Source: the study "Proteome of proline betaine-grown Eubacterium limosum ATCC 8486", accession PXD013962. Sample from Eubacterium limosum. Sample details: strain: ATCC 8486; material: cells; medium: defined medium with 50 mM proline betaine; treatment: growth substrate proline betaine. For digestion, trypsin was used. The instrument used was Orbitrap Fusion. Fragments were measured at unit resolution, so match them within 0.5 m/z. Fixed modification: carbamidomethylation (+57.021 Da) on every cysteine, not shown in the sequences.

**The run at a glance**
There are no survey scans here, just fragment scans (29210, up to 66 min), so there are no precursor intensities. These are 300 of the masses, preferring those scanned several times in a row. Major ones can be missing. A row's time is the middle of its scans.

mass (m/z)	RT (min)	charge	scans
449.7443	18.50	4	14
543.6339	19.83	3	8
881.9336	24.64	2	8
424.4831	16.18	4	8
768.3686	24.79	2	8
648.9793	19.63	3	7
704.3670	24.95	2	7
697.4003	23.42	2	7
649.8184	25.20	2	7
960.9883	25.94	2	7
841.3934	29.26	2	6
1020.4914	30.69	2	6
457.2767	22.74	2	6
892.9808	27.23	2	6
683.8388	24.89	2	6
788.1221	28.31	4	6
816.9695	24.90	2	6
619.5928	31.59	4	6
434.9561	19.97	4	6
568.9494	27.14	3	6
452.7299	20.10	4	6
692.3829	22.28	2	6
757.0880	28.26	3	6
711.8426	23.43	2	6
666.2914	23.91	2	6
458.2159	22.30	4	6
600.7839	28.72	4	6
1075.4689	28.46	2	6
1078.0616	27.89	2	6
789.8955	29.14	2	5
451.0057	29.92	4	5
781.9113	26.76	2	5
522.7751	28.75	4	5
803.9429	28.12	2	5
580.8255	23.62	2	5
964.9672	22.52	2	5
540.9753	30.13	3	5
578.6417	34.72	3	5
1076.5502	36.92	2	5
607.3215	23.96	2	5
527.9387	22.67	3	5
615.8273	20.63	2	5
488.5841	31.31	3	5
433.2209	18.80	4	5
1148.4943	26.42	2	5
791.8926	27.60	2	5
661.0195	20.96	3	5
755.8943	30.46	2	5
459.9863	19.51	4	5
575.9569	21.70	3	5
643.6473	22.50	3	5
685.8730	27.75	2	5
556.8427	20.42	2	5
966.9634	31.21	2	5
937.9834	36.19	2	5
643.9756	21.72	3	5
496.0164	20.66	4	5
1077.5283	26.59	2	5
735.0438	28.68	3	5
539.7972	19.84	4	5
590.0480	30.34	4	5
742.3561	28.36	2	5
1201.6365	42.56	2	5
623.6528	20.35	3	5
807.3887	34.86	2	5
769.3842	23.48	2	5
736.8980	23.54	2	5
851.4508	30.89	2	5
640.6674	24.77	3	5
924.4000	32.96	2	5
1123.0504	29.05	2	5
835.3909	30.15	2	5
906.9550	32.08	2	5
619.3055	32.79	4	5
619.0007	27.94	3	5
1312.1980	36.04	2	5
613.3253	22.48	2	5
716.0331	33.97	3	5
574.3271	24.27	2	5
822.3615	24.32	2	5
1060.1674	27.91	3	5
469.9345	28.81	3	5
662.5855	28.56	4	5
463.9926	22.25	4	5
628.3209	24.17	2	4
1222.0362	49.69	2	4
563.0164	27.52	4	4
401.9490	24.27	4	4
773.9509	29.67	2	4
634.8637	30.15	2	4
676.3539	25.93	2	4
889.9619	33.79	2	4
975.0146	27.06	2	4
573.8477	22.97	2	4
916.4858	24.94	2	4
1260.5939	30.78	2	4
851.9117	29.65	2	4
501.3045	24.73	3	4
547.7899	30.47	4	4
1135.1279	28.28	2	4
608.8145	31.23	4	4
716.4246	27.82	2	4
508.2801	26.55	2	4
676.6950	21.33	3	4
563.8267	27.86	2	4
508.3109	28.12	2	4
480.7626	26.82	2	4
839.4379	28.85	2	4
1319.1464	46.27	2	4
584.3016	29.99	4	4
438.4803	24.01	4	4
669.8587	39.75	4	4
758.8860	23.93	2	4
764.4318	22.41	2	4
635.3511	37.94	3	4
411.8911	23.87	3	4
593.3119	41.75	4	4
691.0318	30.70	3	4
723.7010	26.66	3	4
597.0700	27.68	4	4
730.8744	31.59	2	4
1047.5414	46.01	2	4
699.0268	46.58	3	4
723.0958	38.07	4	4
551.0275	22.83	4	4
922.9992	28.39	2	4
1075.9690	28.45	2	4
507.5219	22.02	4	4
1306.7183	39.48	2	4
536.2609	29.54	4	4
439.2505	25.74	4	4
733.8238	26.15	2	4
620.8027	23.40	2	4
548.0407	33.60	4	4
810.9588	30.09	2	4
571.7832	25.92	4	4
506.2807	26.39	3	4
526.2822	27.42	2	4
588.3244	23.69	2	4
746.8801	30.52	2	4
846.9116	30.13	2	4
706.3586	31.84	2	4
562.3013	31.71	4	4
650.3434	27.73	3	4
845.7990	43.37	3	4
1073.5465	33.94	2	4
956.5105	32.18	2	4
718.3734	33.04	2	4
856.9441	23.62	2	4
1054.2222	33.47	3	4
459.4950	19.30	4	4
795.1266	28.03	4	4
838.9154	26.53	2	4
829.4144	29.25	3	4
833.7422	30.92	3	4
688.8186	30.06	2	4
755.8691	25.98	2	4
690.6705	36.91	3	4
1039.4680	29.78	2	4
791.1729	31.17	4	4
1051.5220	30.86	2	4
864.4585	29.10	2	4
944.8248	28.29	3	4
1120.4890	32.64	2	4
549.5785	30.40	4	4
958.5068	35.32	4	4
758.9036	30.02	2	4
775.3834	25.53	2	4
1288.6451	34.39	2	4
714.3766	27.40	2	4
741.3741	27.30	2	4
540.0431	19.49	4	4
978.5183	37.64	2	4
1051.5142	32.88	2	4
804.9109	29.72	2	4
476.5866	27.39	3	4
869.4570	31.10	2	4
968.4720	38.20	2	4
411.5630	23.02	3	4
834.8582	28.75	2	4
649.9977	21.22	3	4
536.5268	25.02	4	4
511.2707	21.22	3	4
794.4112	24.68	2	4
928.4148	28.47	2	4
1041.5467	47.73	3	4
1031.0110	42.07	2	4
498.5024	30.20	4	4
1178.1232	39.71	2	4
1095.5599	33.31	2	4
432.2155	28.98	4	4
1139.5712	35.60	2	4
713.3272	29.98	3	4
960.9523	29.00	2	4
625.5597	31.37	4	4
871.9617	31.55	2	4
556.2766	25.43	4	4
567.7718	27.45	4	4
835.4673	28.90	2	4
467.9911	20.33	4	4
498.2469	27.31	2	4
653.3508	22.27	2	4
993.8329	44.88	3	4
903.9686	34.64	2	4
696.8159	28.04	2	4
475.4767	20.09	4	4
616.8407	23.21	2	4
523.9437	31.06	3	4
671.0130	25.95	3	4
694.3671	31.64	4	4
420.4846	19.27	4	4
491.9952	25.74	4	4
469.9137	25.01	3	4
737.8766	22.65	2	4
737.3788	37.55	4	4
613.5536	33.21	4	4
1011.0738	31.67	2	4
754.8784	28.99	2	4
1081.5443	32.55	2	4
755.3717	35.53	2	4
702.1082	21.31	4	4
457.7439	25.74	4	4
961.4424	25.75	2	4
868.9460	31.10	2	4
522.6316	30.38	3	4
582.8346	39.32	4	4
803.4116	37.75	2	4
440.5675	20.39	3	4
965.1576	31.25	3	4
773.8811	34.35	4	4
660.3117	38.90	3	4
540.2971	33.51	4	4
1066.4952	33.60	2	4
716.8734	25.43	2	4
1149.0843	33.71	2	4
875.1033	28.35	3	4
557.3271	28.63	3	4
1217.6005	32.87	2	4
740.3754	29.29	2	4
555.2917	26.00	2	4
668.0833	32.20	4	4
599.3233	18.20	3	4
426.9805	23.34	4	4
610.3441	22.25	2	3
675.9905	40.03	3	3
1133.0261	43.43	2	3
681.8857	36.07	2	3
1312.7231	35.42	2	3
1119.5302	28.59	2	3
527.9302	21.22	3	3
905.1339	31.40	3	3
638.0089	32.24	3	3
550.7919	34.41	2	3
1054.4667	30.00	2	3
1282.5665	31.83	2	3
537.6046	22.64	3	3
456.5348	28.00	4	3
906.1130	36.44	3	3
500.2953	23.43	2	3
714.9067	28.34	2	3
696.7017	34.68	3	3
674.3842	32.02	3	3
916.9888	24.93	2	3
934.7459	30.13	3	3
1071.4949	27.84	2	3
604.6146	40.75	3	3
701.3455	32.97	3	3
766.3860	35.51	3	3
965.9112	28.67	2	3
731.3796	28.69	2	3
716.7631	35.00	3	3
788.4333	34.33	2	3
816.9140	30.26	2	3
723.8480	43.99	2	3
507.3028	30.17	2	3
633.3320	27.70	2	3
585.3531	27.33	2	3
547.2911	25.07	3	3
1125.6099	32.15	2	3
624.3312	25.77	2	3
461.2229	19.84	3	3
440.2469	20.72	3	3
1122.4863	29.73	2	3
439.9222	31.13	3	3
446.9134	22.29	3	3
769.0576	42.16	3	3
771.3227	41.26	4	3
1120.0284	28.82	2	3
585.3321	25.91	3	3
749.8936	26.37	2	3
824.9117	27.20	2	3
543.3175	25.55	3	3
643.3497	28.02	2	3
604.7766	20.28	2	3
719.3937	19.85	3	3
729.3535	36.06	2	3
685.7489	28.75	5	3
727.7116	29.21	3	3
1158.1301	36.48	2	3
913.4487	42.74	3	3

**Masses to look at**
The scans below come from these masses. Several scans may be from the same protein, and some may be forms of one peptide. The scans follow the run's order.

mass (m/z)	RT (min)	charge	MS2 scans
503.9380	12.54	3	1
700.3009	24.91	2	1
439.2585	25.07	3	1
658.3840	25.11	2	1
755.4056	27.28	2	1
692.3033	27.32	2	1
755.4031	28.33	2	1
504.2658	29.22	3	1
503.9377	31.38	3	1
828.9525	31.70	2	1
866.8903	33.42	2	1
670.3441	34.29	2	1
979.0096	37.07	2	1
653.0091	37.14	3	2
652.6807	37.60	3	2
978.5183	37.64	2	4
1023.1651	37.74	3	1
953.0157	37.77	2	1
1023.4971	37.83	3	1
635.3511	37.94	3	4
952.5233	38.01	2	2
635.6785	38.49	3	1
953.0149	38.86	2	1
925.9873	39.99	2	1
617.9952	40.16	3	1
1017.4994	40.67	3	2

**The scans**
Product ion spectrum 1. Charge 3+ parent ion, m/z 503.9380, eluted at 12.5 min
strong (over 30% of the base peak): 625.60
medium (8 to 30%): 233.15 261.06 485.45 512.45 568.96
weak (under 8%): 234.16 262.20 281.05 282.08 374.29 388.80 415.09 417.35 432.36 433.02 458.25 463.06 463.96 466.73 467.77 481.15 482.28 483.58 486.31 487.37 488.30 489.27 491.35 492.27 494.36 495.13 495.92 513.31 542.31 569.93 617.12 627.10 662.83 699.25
Matches:
1. LFILCSPHNPVGR 99%
Interpreted peaks:
- 388.80: y7++
- 432.36: y8++
- 512.45: y9++
- 568.96: y10++
- 625.60: y11++
- 261.06: b2
- 374.29: b3
- 233.15: a2

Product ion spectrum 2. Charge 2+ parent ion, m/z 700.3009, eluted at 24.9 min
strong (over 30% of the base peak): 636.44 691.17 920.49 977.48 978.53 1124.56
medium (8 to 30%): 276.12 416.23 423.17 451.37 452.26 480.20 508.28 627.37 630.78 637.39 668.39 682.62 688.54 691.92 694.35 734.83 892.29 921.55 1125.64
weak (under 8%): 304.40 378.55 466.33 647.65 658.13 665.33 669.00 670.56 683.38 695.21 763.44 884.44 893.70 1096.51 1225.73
Matches:
1. GAM(ox)FGPEGEGFER 99%
Interpreted peaks:
- 451.37: y3
- 508.28: y4
- 694.35: y6
- 920.49: y8
- 977.48: y9
- 1124.56: y10
- 636.44: y11++
- 276.12: b3
- 423.17: b4
- 480.20: b5
- 763.44: b8
- 892.29: b9
- 1096.51: b11
- 627.37: y11-H2O++
- 691.17: precursor-H2O++
- 695.21: y6 isotope
- 921.55: y8 isotope
- 978.53: y9 isotope
- 1125.64: y10 isotope

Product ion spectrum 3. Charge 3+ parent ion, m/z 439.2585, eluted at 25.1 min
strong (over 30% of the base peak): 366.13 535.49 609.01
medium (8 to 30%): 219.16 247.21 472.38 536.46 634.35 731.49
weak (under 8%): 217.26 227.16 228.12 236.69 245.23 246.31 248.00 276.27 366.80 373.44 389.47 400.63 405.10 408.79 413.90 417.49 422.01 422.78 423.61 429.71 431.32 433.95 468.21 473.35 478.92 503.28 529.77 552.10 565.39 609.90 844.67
Matches:
1. VFLKENLPEVK 99%
Interpreted peaks:
- 246.31: y2
- 472.38: y4
- 236.69: y4++
- 478.92: y8++
- 535.49: y9++
- 609.01: y10++
- 247.21: b2
- 731.49: b6
- 366.13: b6++
- 844.67: b7
- 422.78: b7++
- 219.16: a2
- 473.35: y4 isotope

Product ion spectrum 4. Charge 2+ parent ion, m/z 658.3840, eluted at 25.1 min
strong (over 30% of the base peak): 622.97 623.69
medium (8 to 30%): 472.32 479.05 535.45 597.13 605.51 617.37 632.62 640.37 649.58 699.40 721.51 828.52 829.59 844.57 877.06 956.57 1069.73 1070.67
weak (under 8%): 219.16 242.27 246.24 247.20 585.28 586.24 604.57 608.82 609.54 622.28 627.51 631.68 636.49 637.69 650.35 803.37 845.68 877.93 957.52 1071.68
Same neutral mass as scan 3, in a different charge state and at about the same time. Recurring here: scan 3's b2, b7, y2, y4, y8++, y9++ and y10++.
Matches:
1. VFLKENLPEVK 99%
Interpreted peaks:
- 246.24: y2
- 472.32: y4
- 699.40: y6
- 828.52: y7
- 956.57: y8
- 479.05: y8++
- 1069.73: y9
- 535.45: y9++
- 608.82: y10++
- 247.20: b2
- 617.37: b5
- 844.57: b7
- 1070.67: b9
- 219.16: a2
- 649.58: precursor-H2O++
- 829.59: y7 isotope
- 845.68: b7 isotope
- 957.52: y8 isotope
- 1071.68: b9 isotope

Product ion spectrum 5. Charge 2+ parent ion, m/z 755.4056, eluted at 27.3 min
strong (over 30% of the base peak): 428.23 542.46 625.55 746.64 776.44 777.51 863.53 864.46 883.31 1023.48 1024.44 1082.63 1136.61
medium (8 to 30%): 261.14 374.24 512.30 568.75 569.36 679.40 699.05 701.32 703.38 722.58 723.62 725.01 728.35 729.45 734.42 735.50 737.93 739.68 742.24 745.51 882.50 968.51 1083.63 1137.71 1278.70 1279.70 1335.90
The same neutral mass as scan 1, at another charge, but 15 min later. Recurring here: that scan's b2, b3, y9++, y10++ and y11++.
Matches:
1. LFILCSPHNPVGR 99%
Interpreted peaks:
- 428.23: y4
- 542.46: y5
- 679.40: y6
- 776.44: y7
- 863.53: y8
- 1023.48: y9
- 512.30: y9++
- 1136.61: y10
- 568.75: y10++
- 625.55: y11++
- 699.05: y12++
- 261.14: b2
- 374.24: b3
- 734.42: b6
- 968.51: b8
- 1082.63: b9
- 1278.70: b11
- 746.64: precursor-H2O++
- 777.51: y7 isotope
- 864.46: y8 isotope
- 1024.44: y9 isotope
- 1083.63: b9 isotope
- 1137.71: y10 isotope

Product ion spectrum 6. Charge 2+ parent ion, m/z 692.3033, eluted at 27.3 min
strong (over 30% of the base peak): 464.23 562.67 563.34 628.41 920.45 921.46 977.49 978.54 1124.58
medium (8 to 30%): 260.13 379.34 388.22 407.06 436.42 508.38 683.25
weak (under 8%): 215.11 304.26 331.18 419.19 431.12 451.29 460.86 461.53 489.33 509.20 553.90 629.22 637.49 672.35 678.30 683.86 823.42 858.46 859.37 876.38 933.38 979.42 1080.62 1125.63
Against scan 2, the neutral mass is about 16.00 Da lighter. The peaks in common include scan 2's y3, y4, y8, y9 and y10. Moved by the same mass: that scan's b3 to 260.13, b4 to 407.06, b5 to 464.23, b9 to 876.38, b11 to 1080.62.
Matches:
1. GAMFGPEGEGFER 99%
Interpreted peaks:
- 304.26: y2
- 451.29: y3
- 508.38: y4
- 637.49: y5
- 823.42: y7
- 920.45: y8
- 460.86: y8++
- 977.49: y9
- 489.33: y9++
- 1124.58: y10
- 562.67: y10++
- 628.41: y11++
- 260.13: b3
- 407.06: b4
- 464.23: b5
- 876.38: b9
- 933.38: b10
- 1080.62: b11
- 553.90: y10-H2O++
- 672.35: b7-H2O
- 858.46: b9-H2O
- 859.37: b9-NH3
- 379.34: a4
- 683.25: precursor-H2O++
- 509.20: y4 isotope
- 921.46: y8 isotope
- 978.54: y9 isotope
- 1125.63: y10 isotope

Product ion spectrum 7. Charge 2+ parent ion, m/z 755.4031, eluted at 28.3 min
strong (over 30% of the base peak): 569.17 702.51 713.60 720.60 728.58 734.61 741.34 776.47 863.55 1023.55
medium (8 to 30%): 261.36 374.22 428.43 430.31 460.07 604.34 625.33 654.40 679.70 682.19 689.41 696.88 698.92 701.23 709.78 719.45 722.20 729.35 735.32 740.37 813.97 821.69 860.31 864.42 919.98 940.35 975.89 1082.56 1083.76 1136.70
Same neutral mass as scan 1, at another charge, but 16 min later. The peaks in common include scan 1's b2, b3 and y10++.
Matches:
1. LFILCSPHNPVGR 99%
Interpreted peaks:
- 428.43: y4
- 679.70: y6
- 776.47: y7
- 863.55: y8
- 1023.55: y9
- 1136.70: y10
- 569.17: y10++
- 698.92: y12++
- 261.36: b2
- 374.22: b3
- 734.61: b6
- 1082.56: b9
- 864.42: y8 isotope

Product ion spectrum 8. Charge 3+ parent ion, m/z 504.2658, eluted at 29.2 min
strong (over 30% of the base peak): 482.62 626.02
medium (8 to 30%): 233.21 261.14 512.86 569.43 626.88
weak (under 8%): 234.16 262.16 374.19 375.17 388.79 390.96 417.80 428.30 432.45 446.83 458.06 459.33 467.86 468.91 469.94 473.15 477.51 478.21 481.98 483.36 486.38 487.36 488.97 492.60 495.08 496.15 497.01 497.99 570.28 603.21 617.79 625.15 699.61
Against scan 5, this peptide measures about 0.98 Da heavier. Shared peaks include scan 5's b2, b3 and y11++.
Matches:
1. LFILCSPHN(deam)PVGR 85%
Interpreted peaks:
- 512.86: y9++
- 569.43: y10++
- 626.02: y11++
- 699.61: y12++
- 261.14: b2
- 374.19: b3
- 487.36: b4
- 233.21: a2

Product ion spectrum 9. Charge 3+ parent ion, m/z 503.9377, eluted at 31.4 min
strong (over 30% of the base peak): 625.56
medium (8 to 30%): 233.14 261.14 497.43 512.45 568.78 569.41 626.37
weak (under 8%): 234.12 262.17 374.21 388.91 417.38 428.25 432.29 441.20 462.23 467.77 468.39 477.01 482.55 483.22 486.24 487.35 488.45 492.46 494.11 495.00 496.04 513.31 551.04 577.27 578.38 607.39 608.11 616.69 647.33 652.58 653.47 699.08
The same neutral mass as scan 7, at another charge, but 3 min later. The peaks in common include that scan's b2, b3, y10++ and y12++.
Matches:
1. LFILCSPHNPVGR 99%
Interpreted peaks:
- 432.29: y8++
- 512.45: y9++
- 568.78: y10++
- 625.56: y11++
- 699.08: y12++
- 261.14: b2
- 374.21: b3
- 487.35: b4
- 233.14: a2

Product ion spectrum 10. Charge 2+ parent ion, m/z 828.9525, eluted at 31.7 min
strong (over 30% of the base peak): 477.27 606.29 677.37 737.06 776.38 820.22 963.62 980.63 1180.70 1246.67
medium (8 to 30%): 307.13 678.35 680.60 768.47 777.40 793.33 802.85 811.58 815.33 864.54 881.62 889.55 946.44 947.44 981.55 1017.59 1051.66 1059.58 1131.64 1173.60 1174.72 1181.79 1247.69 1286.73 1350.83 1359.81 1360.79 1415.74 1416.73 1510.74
Matches:
1. ALILDNQLVAEGICK 99%
Interpreted peaks:
- 307.13: y2
- 477.27: y4
- 606.29: y5
- 677.37: y6
- 776.38: y7
- 889.55: y8
- 1017.59: y9
- 1131.64: y10
- 1246.67: y11
- 1359.81: y12
- 680.60: y12++
- 737.06: y13++
- 793.33: y14++
- 768.47: b7
- 881.62: b8
- 980.63: b9
- 1051.66: b10
- 1180.70: b11
- 1350.83: b13
- 1510.74: b14
- 864.54: b8-NH3
- 963.62: b9-NH3
- 820.22: precursor-H2O++
- 678.35: y6 isotope
- 777.40: y7 isotope
- 981.55: b9 isotope
- 1181.79: b11 isotope
- 1247.69: y11 isotope
- 1360.79: y12 isotope

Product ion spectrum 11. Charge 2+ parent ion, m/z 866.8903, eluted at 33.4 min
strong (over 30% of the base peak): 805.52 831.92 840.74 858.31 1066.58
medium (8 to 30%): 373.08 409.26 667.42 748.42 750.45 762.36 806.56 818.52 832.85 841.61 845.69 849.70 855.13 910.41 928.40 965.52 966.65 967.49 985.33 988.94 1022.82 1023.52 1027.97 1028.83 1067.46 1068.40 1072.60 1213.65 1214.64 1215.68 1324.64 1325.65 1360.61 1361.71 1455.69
Matches:
1. SGEVFFTCGPEIMMK 99%
Interpreted peaks:
- 409.26: y3
- 748.42: y6
- 805.52: y7
- 965.52: y8
- 1066.58: y9
- 1213.65: y10
- 1360.61: y11
- 667.42: b6
- 928.40: b8
- 985.33: b9
- 1324.64: b12
- 1455.69: b13
- 750.45: b7-H2O
- 910.41: b8-H2O
- 967.49: b9-H2O
- 858.31: precursor-H2O++
- 806.56: y7 isotope
- 966.65: y8 isotope
- 1067.46: y9 isotope
- 1214.64: y10 isotope
- 1361.71: y11 isotope

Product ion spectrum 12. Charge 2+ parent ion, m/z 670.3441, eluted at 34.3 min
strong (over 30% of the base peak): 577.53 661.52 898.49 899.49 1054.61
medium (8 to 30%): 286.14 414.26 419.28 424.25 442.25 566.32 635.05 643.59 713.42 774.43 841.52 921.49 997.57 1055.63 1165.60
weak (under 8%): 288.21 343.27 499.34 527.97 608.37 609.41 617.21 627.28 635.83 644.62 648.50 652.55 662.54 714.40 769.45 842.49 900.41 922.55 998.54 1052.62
Matches:
1. GEVGVGQFFMLR 99%
Interpreted peaks:
- 288.21: y2
- 419.28: y3
- 566.32: y4
- 713.42: y5
- 841.52: y6
- 898.49: y7
- 997.57: y8
- 1054.61: y9
- 527.97: y9++
- 577.53: y10++
- 286.14: b3
- 343.27: b4
- 442.25: b5
- 627.28: b7
- 774.43: b8
- 921.49: b9
- 1052.62: b10
- 1165.60: b11
- 424.25: b5-H2O
- 414.26: a5
- 661.52: precursor-H2O++
- 714.40: y5 isotope
- 842.49: y6 isotope
- 899.49: y7 isotope
- 922.55: b9 isotope
- 998.54: y8 isotope
- 1055.63: y9 isotope

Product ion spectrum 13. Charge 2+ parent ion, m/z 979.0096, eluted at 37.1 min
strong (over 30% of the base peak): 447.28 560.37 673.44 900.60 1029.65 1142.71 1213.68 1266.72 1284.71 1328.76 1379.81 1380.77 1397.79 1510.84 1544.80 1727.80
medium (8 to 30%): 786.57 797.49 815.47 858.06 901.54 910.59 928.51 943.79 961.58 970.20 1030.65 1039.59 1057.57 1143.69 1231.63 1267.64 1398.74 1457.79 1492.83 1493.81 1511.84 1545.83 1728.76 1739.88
Matches:
1. ELGLSEDALENLIINN(deam)AK 80%
2. ELGLSEDALENLIIN(deam)NAK 20%
Interpreted peaks, assuming the first:
- 447.28: y4
- 560.37: y5
- 673.44: y6
- 786.57: y7
- 900.60: y8
- 1029.65: y9
- 1142.71: y10
- 1213.68: y11
- 1328.76: y12
- 1457.79: y13
- 1544.80: y14
- 858.06: y16++
- 815.47: b8
- 928.51: b9
- 1057.57: b10
- 1284.71: b12
- 1397.79: b13
- 1510.84: b14
- 1739.88: b16
- 797.49: b8-H2O
- 910.59: b9-H2O
- 1039.59: b10-H2O
- 1266.72: b12-H2O
- 1379.81: b13-H2O
- 1492.83: b14-H2O
- 1493.81: b14-NH3
- 970.20: precursor-H2O++
- 901.54: y8 isotope
- 1030.65: y9 isotope
- 1143.69: y10 isotope
- 1380.77: b13-H2O isotope
- 1398.74: b13 isotope
- 1511.84: b14 isotope
- 1545.83: y14 isotope

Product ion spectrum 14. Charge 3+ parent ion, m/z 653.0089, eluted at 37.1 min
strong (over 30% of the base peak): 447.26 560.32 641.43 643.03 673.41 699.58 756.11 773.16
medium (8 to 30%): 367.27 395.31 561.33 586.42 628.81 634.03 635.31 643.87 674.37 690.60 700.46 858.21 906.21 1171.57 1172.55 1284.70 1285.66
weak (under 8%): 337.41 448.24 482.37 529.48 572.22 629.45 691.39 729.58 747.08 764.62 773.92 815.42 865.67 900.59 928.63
Matches:
1. ELGLSEDALENLIIN(deam)NAK 55%
2. ELGLSEDALENLIINN(deam)AK 40%
Interpreted peaks, assuming the first:
- 447.26: y4
- 560.32: y5
- 673.41: y6
- 337.41: y6++
- 900.59: y8
- 729.58: y13++
- 773.16: y14++
- 858.21: y16++
- 629.45: b6
- 815.42: b8
- 928.63: b9
- 529.48: b10++
- 1171.57: b11
- 586.42: b11++
- 1284.70: b12
- 643.03: b12++
- 699.58: b13++
- 756.11: b14++
- 906.21: b17++
- 395.31: b4-H2O
- 482.37: b5-H2O
- 634.03: b12-H2O++
- 690.60: b13-H2O++
- 747.08: b14-H2O++
- 448.24: y4 isotope
- 561.33: y5 isotope
- 674.37: y6 isotope
- 1172.55: b11 isotope
- 1285.66: b12 isotope

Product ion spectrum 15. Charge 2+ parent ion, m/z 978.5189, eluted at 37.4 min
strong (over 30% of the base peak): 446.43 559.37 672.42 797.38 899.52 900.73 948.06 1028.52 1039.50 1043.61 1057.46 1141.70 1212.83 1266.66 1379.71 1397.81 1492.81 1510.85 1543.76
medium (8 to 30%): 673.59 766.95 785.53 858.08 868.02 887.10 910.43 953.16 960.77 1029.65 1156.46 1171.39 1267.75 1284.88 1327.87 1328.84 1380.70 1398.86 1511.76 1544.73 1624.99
Matches:
1. ELGLSEDALENLIINNAK 99%
Interpreted peaks:
- 446.43: y4
- 559.37: y5
- 672.42: y6
- 785.53: y7
- 899.52: y8
- 1028.52: y9
- 1141.70: y10
- 1212.83: y11
- 1327.87: y12
- 1543.76: y14
- 1057.46: b10
- 1171.39: b11
- 1284.88: b12
- 1397.81: b13
- 1510.85: b14
- 1624.99: b15
- 797.38: b8-H2O
- 910.43: b9-H2O
- 1039.50: b10-H2O
- 1266.66: b12-H2O
- 1379.71: b13-H2O
- 1492.81: b14-H2O
- 673.59: y6 isotope
- 1029.65: y9 isotope
- 1267.75: b12-H2O isotope
- 1328.84: y12 isotope
- 1398.86: b13 isotope
- 1511.76: b14 isotope
- 1544.73: y14 isotope

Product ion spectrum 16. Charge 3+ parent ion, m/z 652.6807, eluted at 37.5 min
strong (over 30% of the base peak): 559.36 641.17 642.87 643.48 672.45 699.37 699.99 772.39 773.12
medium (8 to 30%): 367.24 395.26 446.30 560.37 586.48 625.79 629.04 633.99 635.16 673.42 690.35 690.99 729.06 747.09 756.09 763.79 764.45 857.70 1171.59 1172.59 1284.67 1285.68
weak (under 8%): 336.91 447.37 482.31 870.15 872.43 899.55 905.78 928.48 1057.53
The same neutral mass as scan 15, at another charge and at about the same time. Recurring here: scan 15's b10, b11, b12, y4, y5, y6 and y8.
Matches:
1. ELGLSEDALENLIINNAK 99%
Interpreted peaks:
- 446.30: y4
- 559.36: y5
- 672.45: y6
- 336.91: y6++
- 899.55: y8
- 729.06: y13++
- 772.39: y14++
- 857.70: y16++
- 928.48: b9
- 1057.53: b10
- 1171.59: b11
- 586.48: b11++
- 1284.67: b12
- 642.87: b12++
- 699.37: b13++
- 756.09: b14++
- 870.15: b16++
- 395.26: b4-H2O
- 482.31: b5-H2O
- 633.99: b12-H2O++
- 690.35: b13-H2O++
- 747.09: b14-H2O++
- 447.37: y4 isotope
- 560.37: y5 isotope
- 673.42: y6 isotope
- 1172.59: b11 isotope
- 1285.68: b12 isotope

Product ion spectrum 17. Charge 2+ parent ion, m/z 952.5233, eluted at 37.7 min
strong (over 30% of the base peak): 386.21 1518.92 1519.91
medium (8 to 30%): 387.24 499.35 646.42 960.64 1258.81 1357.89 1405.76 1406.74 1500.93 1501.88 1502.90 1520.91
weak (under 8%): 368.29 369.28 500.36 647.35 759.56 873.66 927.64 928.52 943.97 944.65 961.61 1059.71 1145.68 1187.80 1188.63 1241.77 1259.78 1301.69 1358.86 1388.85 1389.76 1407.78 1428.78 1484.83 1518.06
Matches:
1. TFNLAGLQVSNIFIPNR 99%
Interpreted peaks:
- 386.21: y3
- 499.35: y4
- 646.42: y5
- 759.56: y6
- 873.66: y7
- 960.64: y8
- 1059.71: y9
- 1187.80: y10
- 1357.89: y12
- 1428.78: y13
- 944.65: b9
- 1145.68: b11
- 1258.81: b12
- 1405.76: b13
- 1518.92: b14
- 368.29: y3-H2O
- 927.64: b9-NH3
- 1241.77: b12-NH3
- 1388.85: b13-NH3
- 1500.93: b14-H2O
- 1501.88: b14-NH3
- 387.24: y3 isotope
- 500.36: y4 isotope
- 647.35: y5 isotope
- 961.61: y8 isotope
- 1188.63: y10 isotope
- 1259.78: b12 isotope
- 1358.86: y12 isotope
- 1389.76: b13-NH3 isotope
- 1406.74: b13 isotope
- 1502.90: b14-NH3 isotope
- 1519.91: b14 isotope

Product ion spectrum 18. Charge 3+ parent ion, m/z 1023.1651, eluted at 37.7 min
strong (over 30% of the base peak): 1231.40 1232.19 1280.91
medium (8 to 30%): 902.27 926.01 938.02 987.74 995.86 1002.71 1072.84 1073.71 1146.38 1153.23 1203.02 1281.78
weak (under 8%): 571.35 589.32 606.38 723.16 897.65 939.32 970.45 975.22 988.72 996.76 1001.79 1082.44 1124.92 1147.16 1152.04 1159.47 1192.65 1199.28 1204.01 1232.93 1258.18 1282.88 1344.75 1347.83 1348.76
Matches:
1. SGFSQVGLM(ox)GLVACQAAYAHGAEWLDALK via the M+1 peak 90%
Interpreted peaks:
- 1002.71: y9
- 902.27: y16++
- 938.02: y17++
- 987.74: y18++
- 1072.84: y20++
- 1146.38: y21++
- 1203.02: y22++
- 1231.40: y23++
- 1280.91: y24++
- 1344.75: y25++
- 926.01: y26+++
- 606.38: b6
- 589.32: b6-NH3

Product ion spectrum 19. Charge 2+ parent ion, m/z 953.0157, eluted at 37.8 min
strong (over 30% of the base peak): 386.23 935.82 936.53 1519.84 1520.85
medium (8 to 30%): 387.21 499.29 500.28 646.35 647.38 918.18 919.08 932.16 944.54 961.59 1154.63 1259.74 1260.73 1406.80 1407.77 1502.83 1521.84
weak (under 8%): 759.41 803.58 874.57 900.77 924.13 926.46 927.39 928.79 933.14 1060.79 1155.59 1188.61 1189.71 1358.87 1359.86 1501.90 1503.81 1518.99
Compared with scan 17, this peptide measures about 0.98 Da heavier. Shared peaks include scan 17's y3, y4, y5 and y6.
Matches:
1. TFNLAGLQVSN(deam)IFIPNR 98%
Interpreted peaks:
- 386.23: y3
- 499.29: y4
- 646.35: y5
- 759.41: y6
- 874.57: y7
- 961.59: y8
- 1060.79: y9
- 1188.61: y10
- 1358.87: y12
- 1259.74: b12
- 1406.80: b13
- 1519.84: b14
- 926.46: b9-H2O
- 927.39: b9-NH3
- 1501.90: b14-H2O
- 1502.83: b14-NH3
- 387.21: y3 isotope
- 647.38: y5 isotope
- 1260.73: b12 isotope
- 1359.86: y12 isotope
- 1407.77: b13 isotope
- 1503.81: b14-NH3 isotope
- 1520.85: b14 isotope

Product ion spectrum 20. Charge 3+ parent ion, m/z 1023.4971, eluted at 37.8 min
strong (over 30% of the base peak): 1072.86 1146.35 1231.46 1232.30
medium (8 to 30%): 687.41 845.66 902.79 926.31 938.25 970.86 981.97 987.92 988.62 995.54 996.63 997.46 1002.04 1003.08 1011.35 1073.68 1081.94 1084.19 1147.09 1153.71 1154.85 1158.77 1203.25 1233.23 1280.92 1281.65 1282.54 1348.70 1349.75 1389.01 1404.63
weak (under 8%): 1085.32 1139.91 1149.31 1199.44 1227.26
Matches:
1. SGFSQVGLM(ox)GLVACQ(deam)AAYAHGAEWLDALK via the M+1 peak 85%
Interpreted peaks:
- 687.41: y12++
- 902.79: y16++
- 987.92: y18++
- 1072.86: y20++
- 1146.35: y21++
- 1203.25: y22++
- 1231.46: y23++
- 1389.01: y26++
- 926.31: y26+++
- 1404.63: b27++

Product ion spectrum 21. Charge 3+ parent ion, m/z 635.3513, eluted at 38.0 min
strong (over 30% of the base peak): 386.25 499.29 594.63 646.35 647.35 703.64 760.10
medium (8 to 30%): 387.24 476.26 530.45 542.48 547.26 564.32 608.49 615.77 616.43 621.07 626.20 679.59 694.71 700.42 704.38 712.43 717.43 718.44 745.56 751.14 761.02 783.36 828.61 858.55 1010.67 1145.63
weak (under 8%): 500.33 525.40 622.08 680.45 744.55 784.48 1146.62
Same neutral mass as scan 17, in a different charge state and at about the same time. Recurring here: that scan's b11, y3, y4 and y5.
Matches:
1. TFNLAGLQVSNIFIPNR 99%
Interpreted peaks:
- 386.25: y3
- 499.29: y4
- 646.35: y5
- 530.45: y9++
- 594.63: y10++
- 679.59: y12++
- 828.61: y15++
- 476.26: b4
- 547.26: b5
- 717.43: b7
- 1145.63: b11
- 703.64: b13++
- 760.10: b14++
- 700.42: b7-NH3
- 564.32: b11-H2O++
- 621.07: b12-H2O++
- 751.14: b14-H2O++
- 387.24: y3 isotope
- 500.33: y4 isotope
- 647.35: y5 isotope
- 718.44: b7 isotope
- 1146.62: b11 isotope

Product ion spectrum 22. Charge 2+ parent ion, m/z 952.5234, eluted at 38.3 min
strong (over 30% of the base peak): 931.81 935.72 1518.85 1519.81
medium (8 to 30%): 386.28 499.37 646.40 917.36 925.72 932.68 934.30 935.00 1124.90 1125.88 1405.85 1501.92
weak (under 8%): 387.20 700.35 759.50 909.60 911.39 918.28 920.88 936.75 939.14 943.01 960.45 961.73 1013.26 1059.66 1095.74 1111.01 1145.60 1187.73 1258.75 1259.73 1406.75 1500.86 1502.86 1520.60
The same neutral mass as scan 21, in a different charge state and at about the same time. Shared peaks include that scan's b11, y3, y4 and y5.
Matches:
1. TFNLAGLQVSNIFIPNR 90%
Interpreted peaks:
- 386.28: y3
- 499.37: y4
- 646.40: y5
- 759.50: y6
- 960.45: y8
- 1059.66: y9
- 1187.73: y10
- 1145.60: b11
- 1258.75: b12
- 1405.85: b13
- 1518.85: b14
- 700.35: b7-NH3
- 1500.86: b14-H2O
- 1501.92: b14-NH3
- 387.20: y3 isotope
- 1406.75: b13 isotope
- 1502.86: b14-NH3 isotope
- 1519.81: b14 isotope

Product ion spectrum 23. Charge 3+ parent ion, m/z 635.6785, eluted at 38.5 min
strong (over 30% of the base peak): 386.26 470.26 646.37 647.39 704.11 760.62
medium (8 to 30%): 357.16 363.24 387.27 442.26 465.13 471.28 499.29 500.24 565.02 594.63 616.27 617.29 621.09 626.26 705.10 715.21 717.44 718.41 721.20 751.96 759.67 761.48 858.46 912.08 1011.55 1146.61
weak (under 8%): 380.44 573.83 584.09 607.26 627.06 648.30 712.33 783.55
Matches:
1. TFNLAGLQVSN(deam)IFIPNR 40%
2. TFNLAGLQ(deam)VSNIFIPNR 25%
3. TFN(deam)LAGLQVSNIFIPNR 20%
Interpreted peaks, assuming the first:
- 386.26: y3
- 499.29: y4
- 646.37: y5
- 380.44: y6++
- 363.24: b3
- 717.44: b7
- 1146.61: b11
- 573.83: b11++
- 704.11: b13++
- 760.62: b14++
- 565.02: b11-H2O++
- 387.27: y3 isotope
- 500.24: y4 isotope

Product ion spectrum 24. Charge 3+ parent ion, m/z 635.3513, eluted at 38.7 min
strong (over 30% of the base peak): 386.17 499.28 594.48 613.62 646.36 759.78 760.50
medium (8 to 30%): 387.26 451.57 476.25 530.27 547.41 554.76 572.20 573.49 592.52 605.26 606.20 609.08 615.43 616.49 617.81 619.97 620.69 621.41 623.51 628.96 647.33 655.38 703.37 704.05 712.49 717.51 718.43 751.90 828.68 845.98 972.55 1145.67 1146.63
Same precursor as scan 21. The peaks in common include scan 21's b11, b13++, b14++, y3, y4, y5, y10++ and y15++.
Matches:
1. TFNLAGLQVSNIFIPNR 98%
Interpreted peaks:
- 386.17: y3
- 499.28: y4
- 646.36: y5
- 594.48: y10++
- 828.68: y15++
- 476.25: b4
- 547.41: b5
- 717.51: b7
- 1145.67: b11
- 573.49: b11++
- 703.37: b13++
- 759.78: b14++
- 530.27: y9++ or b5-NH3
- 387.26: y3 isotope
- 647.33: y5 isotope
- 1146.63: b11 isotope

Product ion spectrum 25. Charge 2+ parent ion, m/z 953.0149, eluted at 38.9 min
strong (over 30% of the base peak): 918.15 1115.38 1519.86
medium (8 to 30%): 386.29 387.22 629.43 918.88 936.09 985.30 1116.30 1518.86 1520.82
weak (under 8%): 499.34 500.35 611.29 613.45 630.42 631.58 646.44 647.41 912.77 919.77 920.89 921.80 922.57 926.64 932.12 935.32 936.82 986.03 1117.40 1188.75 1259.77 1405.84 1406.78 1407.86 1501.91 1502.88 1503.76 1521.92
The same precursor as scan 19. The peaks in common include scan 19's b12, b13, b14, y3, y4, y5 and y10.
Matches:
1. TFNLAGLQVSN(deam)IFIPNR 60%
2. TFNLAGLQ(deam)VSNIFIPNR 5%
Interpreted peaks, assuming the first:
- 386.29: y3
- 499.34: y4
- 646.44: y5
- 1188.75: y10
- 1259.77: b12
- 1406.78: b13
- 1519.86: b14
- 629.43: y5-NH3
- 926.64: b9-H2O
- 1501.91: b14-H2O
- 630.42: y5-NH3 isotope
- 1407.86: b13 isotope
- 1520.82: b14 isotope

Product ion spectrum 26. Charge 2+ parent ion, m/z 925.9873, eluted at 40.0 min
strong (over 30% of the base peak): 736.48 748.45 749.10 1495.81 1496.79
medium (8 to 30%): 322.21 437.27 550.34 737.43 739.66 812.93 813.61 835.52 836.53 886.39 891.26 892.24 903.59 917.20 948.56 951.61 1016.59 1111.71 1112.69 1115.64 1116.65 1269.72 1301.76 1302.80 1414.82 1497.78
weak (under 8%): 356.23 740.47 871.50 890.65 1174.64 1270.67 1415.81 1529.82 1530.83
Matches:
1. LIEPEGTYLVWLDFR 99%
Interpreted peaks:
- 322.21: y2
- 437.27: y3
- 550.34: y4
- 736.48: y5
- 835.52: y6
- 948.56: y7
- 1111.71: y8
- 1269.72: y10
- 1495.81: y12
- 748.45: y12++
- 812.93: y13++
- 356.23: b3
- 740.47: b7
- 903.59: b8
- 1016.59: b9
- 1115.64: b10
- 1301.76: b11
- 1414.82: b12
- 1529.82: b13
- 739.66: y12-H2O++
- 917.20: precursor-H2O++
- 737.43: y5 isotope
- 836.53: y6 isotope
- 1112.69: y8 isotope
- 1116.65: b10 isotope
- 1270.67: y10 isotope
- 1302.80: b11 isotope
- 1415.81: b12 isotope
- 1496.79: y12 isotope
- 1530.83: b13 isotope

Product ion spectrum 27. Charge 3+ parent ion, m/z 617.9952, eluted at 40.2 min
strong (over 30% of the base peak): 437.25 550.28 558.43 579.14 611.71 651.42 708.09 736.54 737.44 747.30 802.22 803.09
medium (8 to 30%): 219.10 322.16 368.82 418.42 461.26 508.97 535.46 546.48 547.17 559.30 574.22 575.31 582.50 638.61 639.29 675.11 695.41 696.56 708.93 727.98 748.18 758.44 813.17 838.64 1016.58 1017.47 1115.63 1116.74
Matches:
1. LIEPEGTYLVWLDFR via the M+1 peak 99%
Interpreted peaks:
- 322.16: y2
- 437.25: y3
- 219.10: y3++
- 550.28: y4
- 736.54: y5
- 368.82: y5++
- 418.42: y6++
- 813.17: y13++
- 582.50: b5
- 639.29: b6
- 1016.58: b9
- 508.97: b9++
- 1115.63: b10
- 558.43: b10++
- 651.42: b11++
- 708.09: b12++
- 611.71: precursor-H2O+++
- 737.44: y5 isotope
- 1116.74: b10 isotope

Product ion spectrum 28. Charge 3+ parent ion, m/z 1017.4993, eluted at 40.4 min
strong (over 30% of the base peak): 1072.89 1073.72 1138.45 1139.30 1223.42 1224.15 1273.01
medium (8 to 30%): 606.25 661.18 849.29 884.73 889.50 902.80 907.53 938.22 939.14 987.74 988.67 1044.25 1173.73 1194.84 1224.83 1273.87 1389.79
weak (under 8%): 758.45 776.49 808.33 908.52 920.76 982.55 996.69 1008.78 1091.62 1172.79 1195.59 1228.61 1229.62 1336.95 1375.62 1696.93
Matches:
1. SGFSQVGLMGLVACQAAYAHGAEWLDALK 90%
Interpreted peaks:
- 902.80: y16++
- 938.22: y17++
- 987.74: y18++
- 1044.25: y19++
- 1072.89: y20++
- 1138.45: y21++
- 1194.84: y22++
- 1223.42: y23++
- 1273.01: y24++
- 1336.95: y25++
- 606.25: b6
- 776.49: b8
- 907.53: b9
- 889.50: b9-H2O
- 1389.79: b14-H2O
- 908.52: b9 isotope

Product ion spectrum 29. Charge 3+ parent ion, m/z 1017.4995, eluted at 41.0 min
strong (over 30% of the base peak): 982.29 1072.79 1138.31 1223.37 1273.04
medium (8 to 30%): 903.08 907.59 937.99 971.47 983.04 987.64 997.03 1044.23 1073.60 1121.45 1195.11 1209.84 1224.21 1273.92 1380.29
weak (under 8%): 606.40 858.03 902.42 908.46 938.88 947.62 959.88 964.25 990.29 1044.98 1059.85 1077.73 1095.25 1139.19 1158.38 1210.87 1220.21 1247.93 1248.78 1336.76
The same precursor as scan 28. Shared peaks include that scan's y17++, y18++, y19++, y20++, y21++, y23++, y24++ and y25++.
Matches:
1. SGFSQVGLMGLVACQAAYAHGAEWLDALK 90%
Interpreted peaks:
- 937.99: y17++
- 987.64: y18++
- 1044.23: y19++
- 1072.79: y20++
- 1138.31: y21++
- 1223.37: y23++
- 1273.04: y24++
- 1336.76: y25++
- 1380.29: y26++
- 606.40: b6
- 907.59: b9
- 1077.73: b11
- 1247.93: b13
- 908.46: b9 isotope
- 1248.78: b13 isotope

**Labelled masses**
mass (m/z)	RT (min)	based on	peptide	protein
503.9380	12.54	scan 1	LFILCSPHNPVGR	cysteine-S-conjugate beta-lyase (A0AAC9W309)
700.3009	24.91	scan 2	GAM(ox)FGPEGEGFER	cysteine-S-conjugate beta-lyase (A0AAC9W309)
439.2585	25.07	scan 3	VFLKENLPEVK	cysteine-S-conjugate beta-lyase (A0AAC9W309)
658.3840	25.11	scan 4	VFLKENLPEVK	cysteine-S-conjugate beta-lyase (A0AAC9W309)
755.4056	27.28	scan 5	LFILCSPHNPVGR	cysteine-S-conjugate beta-lyase (A0AAC9W309)
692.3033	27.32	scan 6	GAMFGPEGEGFER	cysteine-S-conjugate beta-lyase (A0AAC9W309)
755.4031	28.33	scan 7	LFILCSPHNPVGR	cysteine-S-conjugate beta-lyase (A0AAC9W309)
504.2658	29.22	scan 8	LFILCSPHN(deam)PVGR	cysteine-S-conjugate beta-lyase (A0AAC9W309)
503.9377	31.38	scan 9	LFILCSPHNPVGR	cysteine-S-conjugate beta-lyase (A0AAC9W309)
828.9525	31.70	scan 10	ALILDNQLVAEGICK	Dihydroorotate dehydrogenase electron transfer subunit (A0ABT5USW1)
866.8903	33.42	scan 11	SGEVFFTCGPEIMMK	Dihydroorotate dehydrogenase electron transfer subunit (A0ABT5USW1)
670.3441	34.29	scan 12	GEVGVGQFFMLR	Dihydroorotate dehydrogenase electron transfer subunit (A0ABT5USW1)
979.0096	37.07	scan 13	ELGLSEDALENLIINN(deam)AK (site uncertain)	cysteine-S-conjugate beta-lyase (A0AAC9W309)
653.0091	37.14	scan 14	ELGLSEDALENLIIN(deam)NAK (site uncertain)	cysteine-S-conjugate beta-lyase (A0AAC9W309)
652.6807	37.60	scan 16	ELGLSEDALENLIINNAK	cysteine-S-conjugate beta-lyase (A0AAC9W309)
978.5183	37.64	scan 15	ELGLSEDALENLIINNAK	cysteine-S-conjugate beta-lyase (A0AAC9W309)
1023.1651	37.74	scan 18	SGFSQVGLM(ox)GLVACQAAYAHGAEWLDALK via the M+1 peak	cysteine-S-conjugate beta-lyase (A0AAC9W309)
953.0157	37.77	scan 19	TFNLAGLQVSN(deam)IFIPNR	cysteine-S-conjugate beta-lyase (A0AAC9W309)
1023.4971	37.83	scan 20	SGFSQVGLM(ox)GLVACQ(deam)AAYAHGAEWLDALK via the M+1 peak	cysteine-S-conjugate beta-lyase (A0AAC9W309)
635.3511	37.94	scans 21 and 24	TFNLAGLQVSNIFIPNR	cysteine-S-conjugate beta-lyase (A0AAC9W309)
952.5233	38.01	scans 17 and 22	TFNLAGLQVSNIFIPNR	cysteine-S-conjugate beta-lyase (A0AAC9W309)
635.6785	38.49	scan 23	TFNLAGLQVSN(deam)IFIPNR (site uncertain)	cysteine-S-conjugate beta-lyase (A0AAC9W309)
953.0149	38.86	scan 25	TFNLAGLQVSN(deam)IFIPNR (uncertain)	cysteine-S-conjugate beta-lyase (A0AAC9W309), if the peptide is right
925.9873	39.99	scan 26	LIEPEGTYLVWLDFR	cysteine-S-conjugate beta-lyase (A0AAC9W309)
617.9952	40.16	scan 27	LIEPEGTYLVWLDFR via the M+1 peak	cysteine-S-conjugate beta-lyase (A0AAC9W309)
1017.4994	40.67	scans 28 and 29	SGFSQVGLMGLVACQAAYAHGAEWLDALK	cysteine-S-conjugate beta-lyase (A0AAC9W309)

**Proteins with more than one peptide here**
- Scans 1, 2, 3, 4, 5, 6, 7, 8, 9, 13, 14, 15, 16, 17, 18, 19, 20, 21, 22, 23, 24, 26, 27, 28 and 29: 7 peptides of cysteine-S-conjugate beta-lyase (B2M23_08260, A0AAC9W309). These scans cover residues 165-177, 237-253, 266-294, 306-349 and 355-367 of its 391 residues. Scan 25 may belong here too.
- Scans 10, 11 and 12: 3 peptides of Dihydroorotate dehydrogenase electron transfer subunit (PTZ04_17420, A0ABT5USW1). These scans cover residues 2-16, 23-34 and 163-177 of its 232 residues.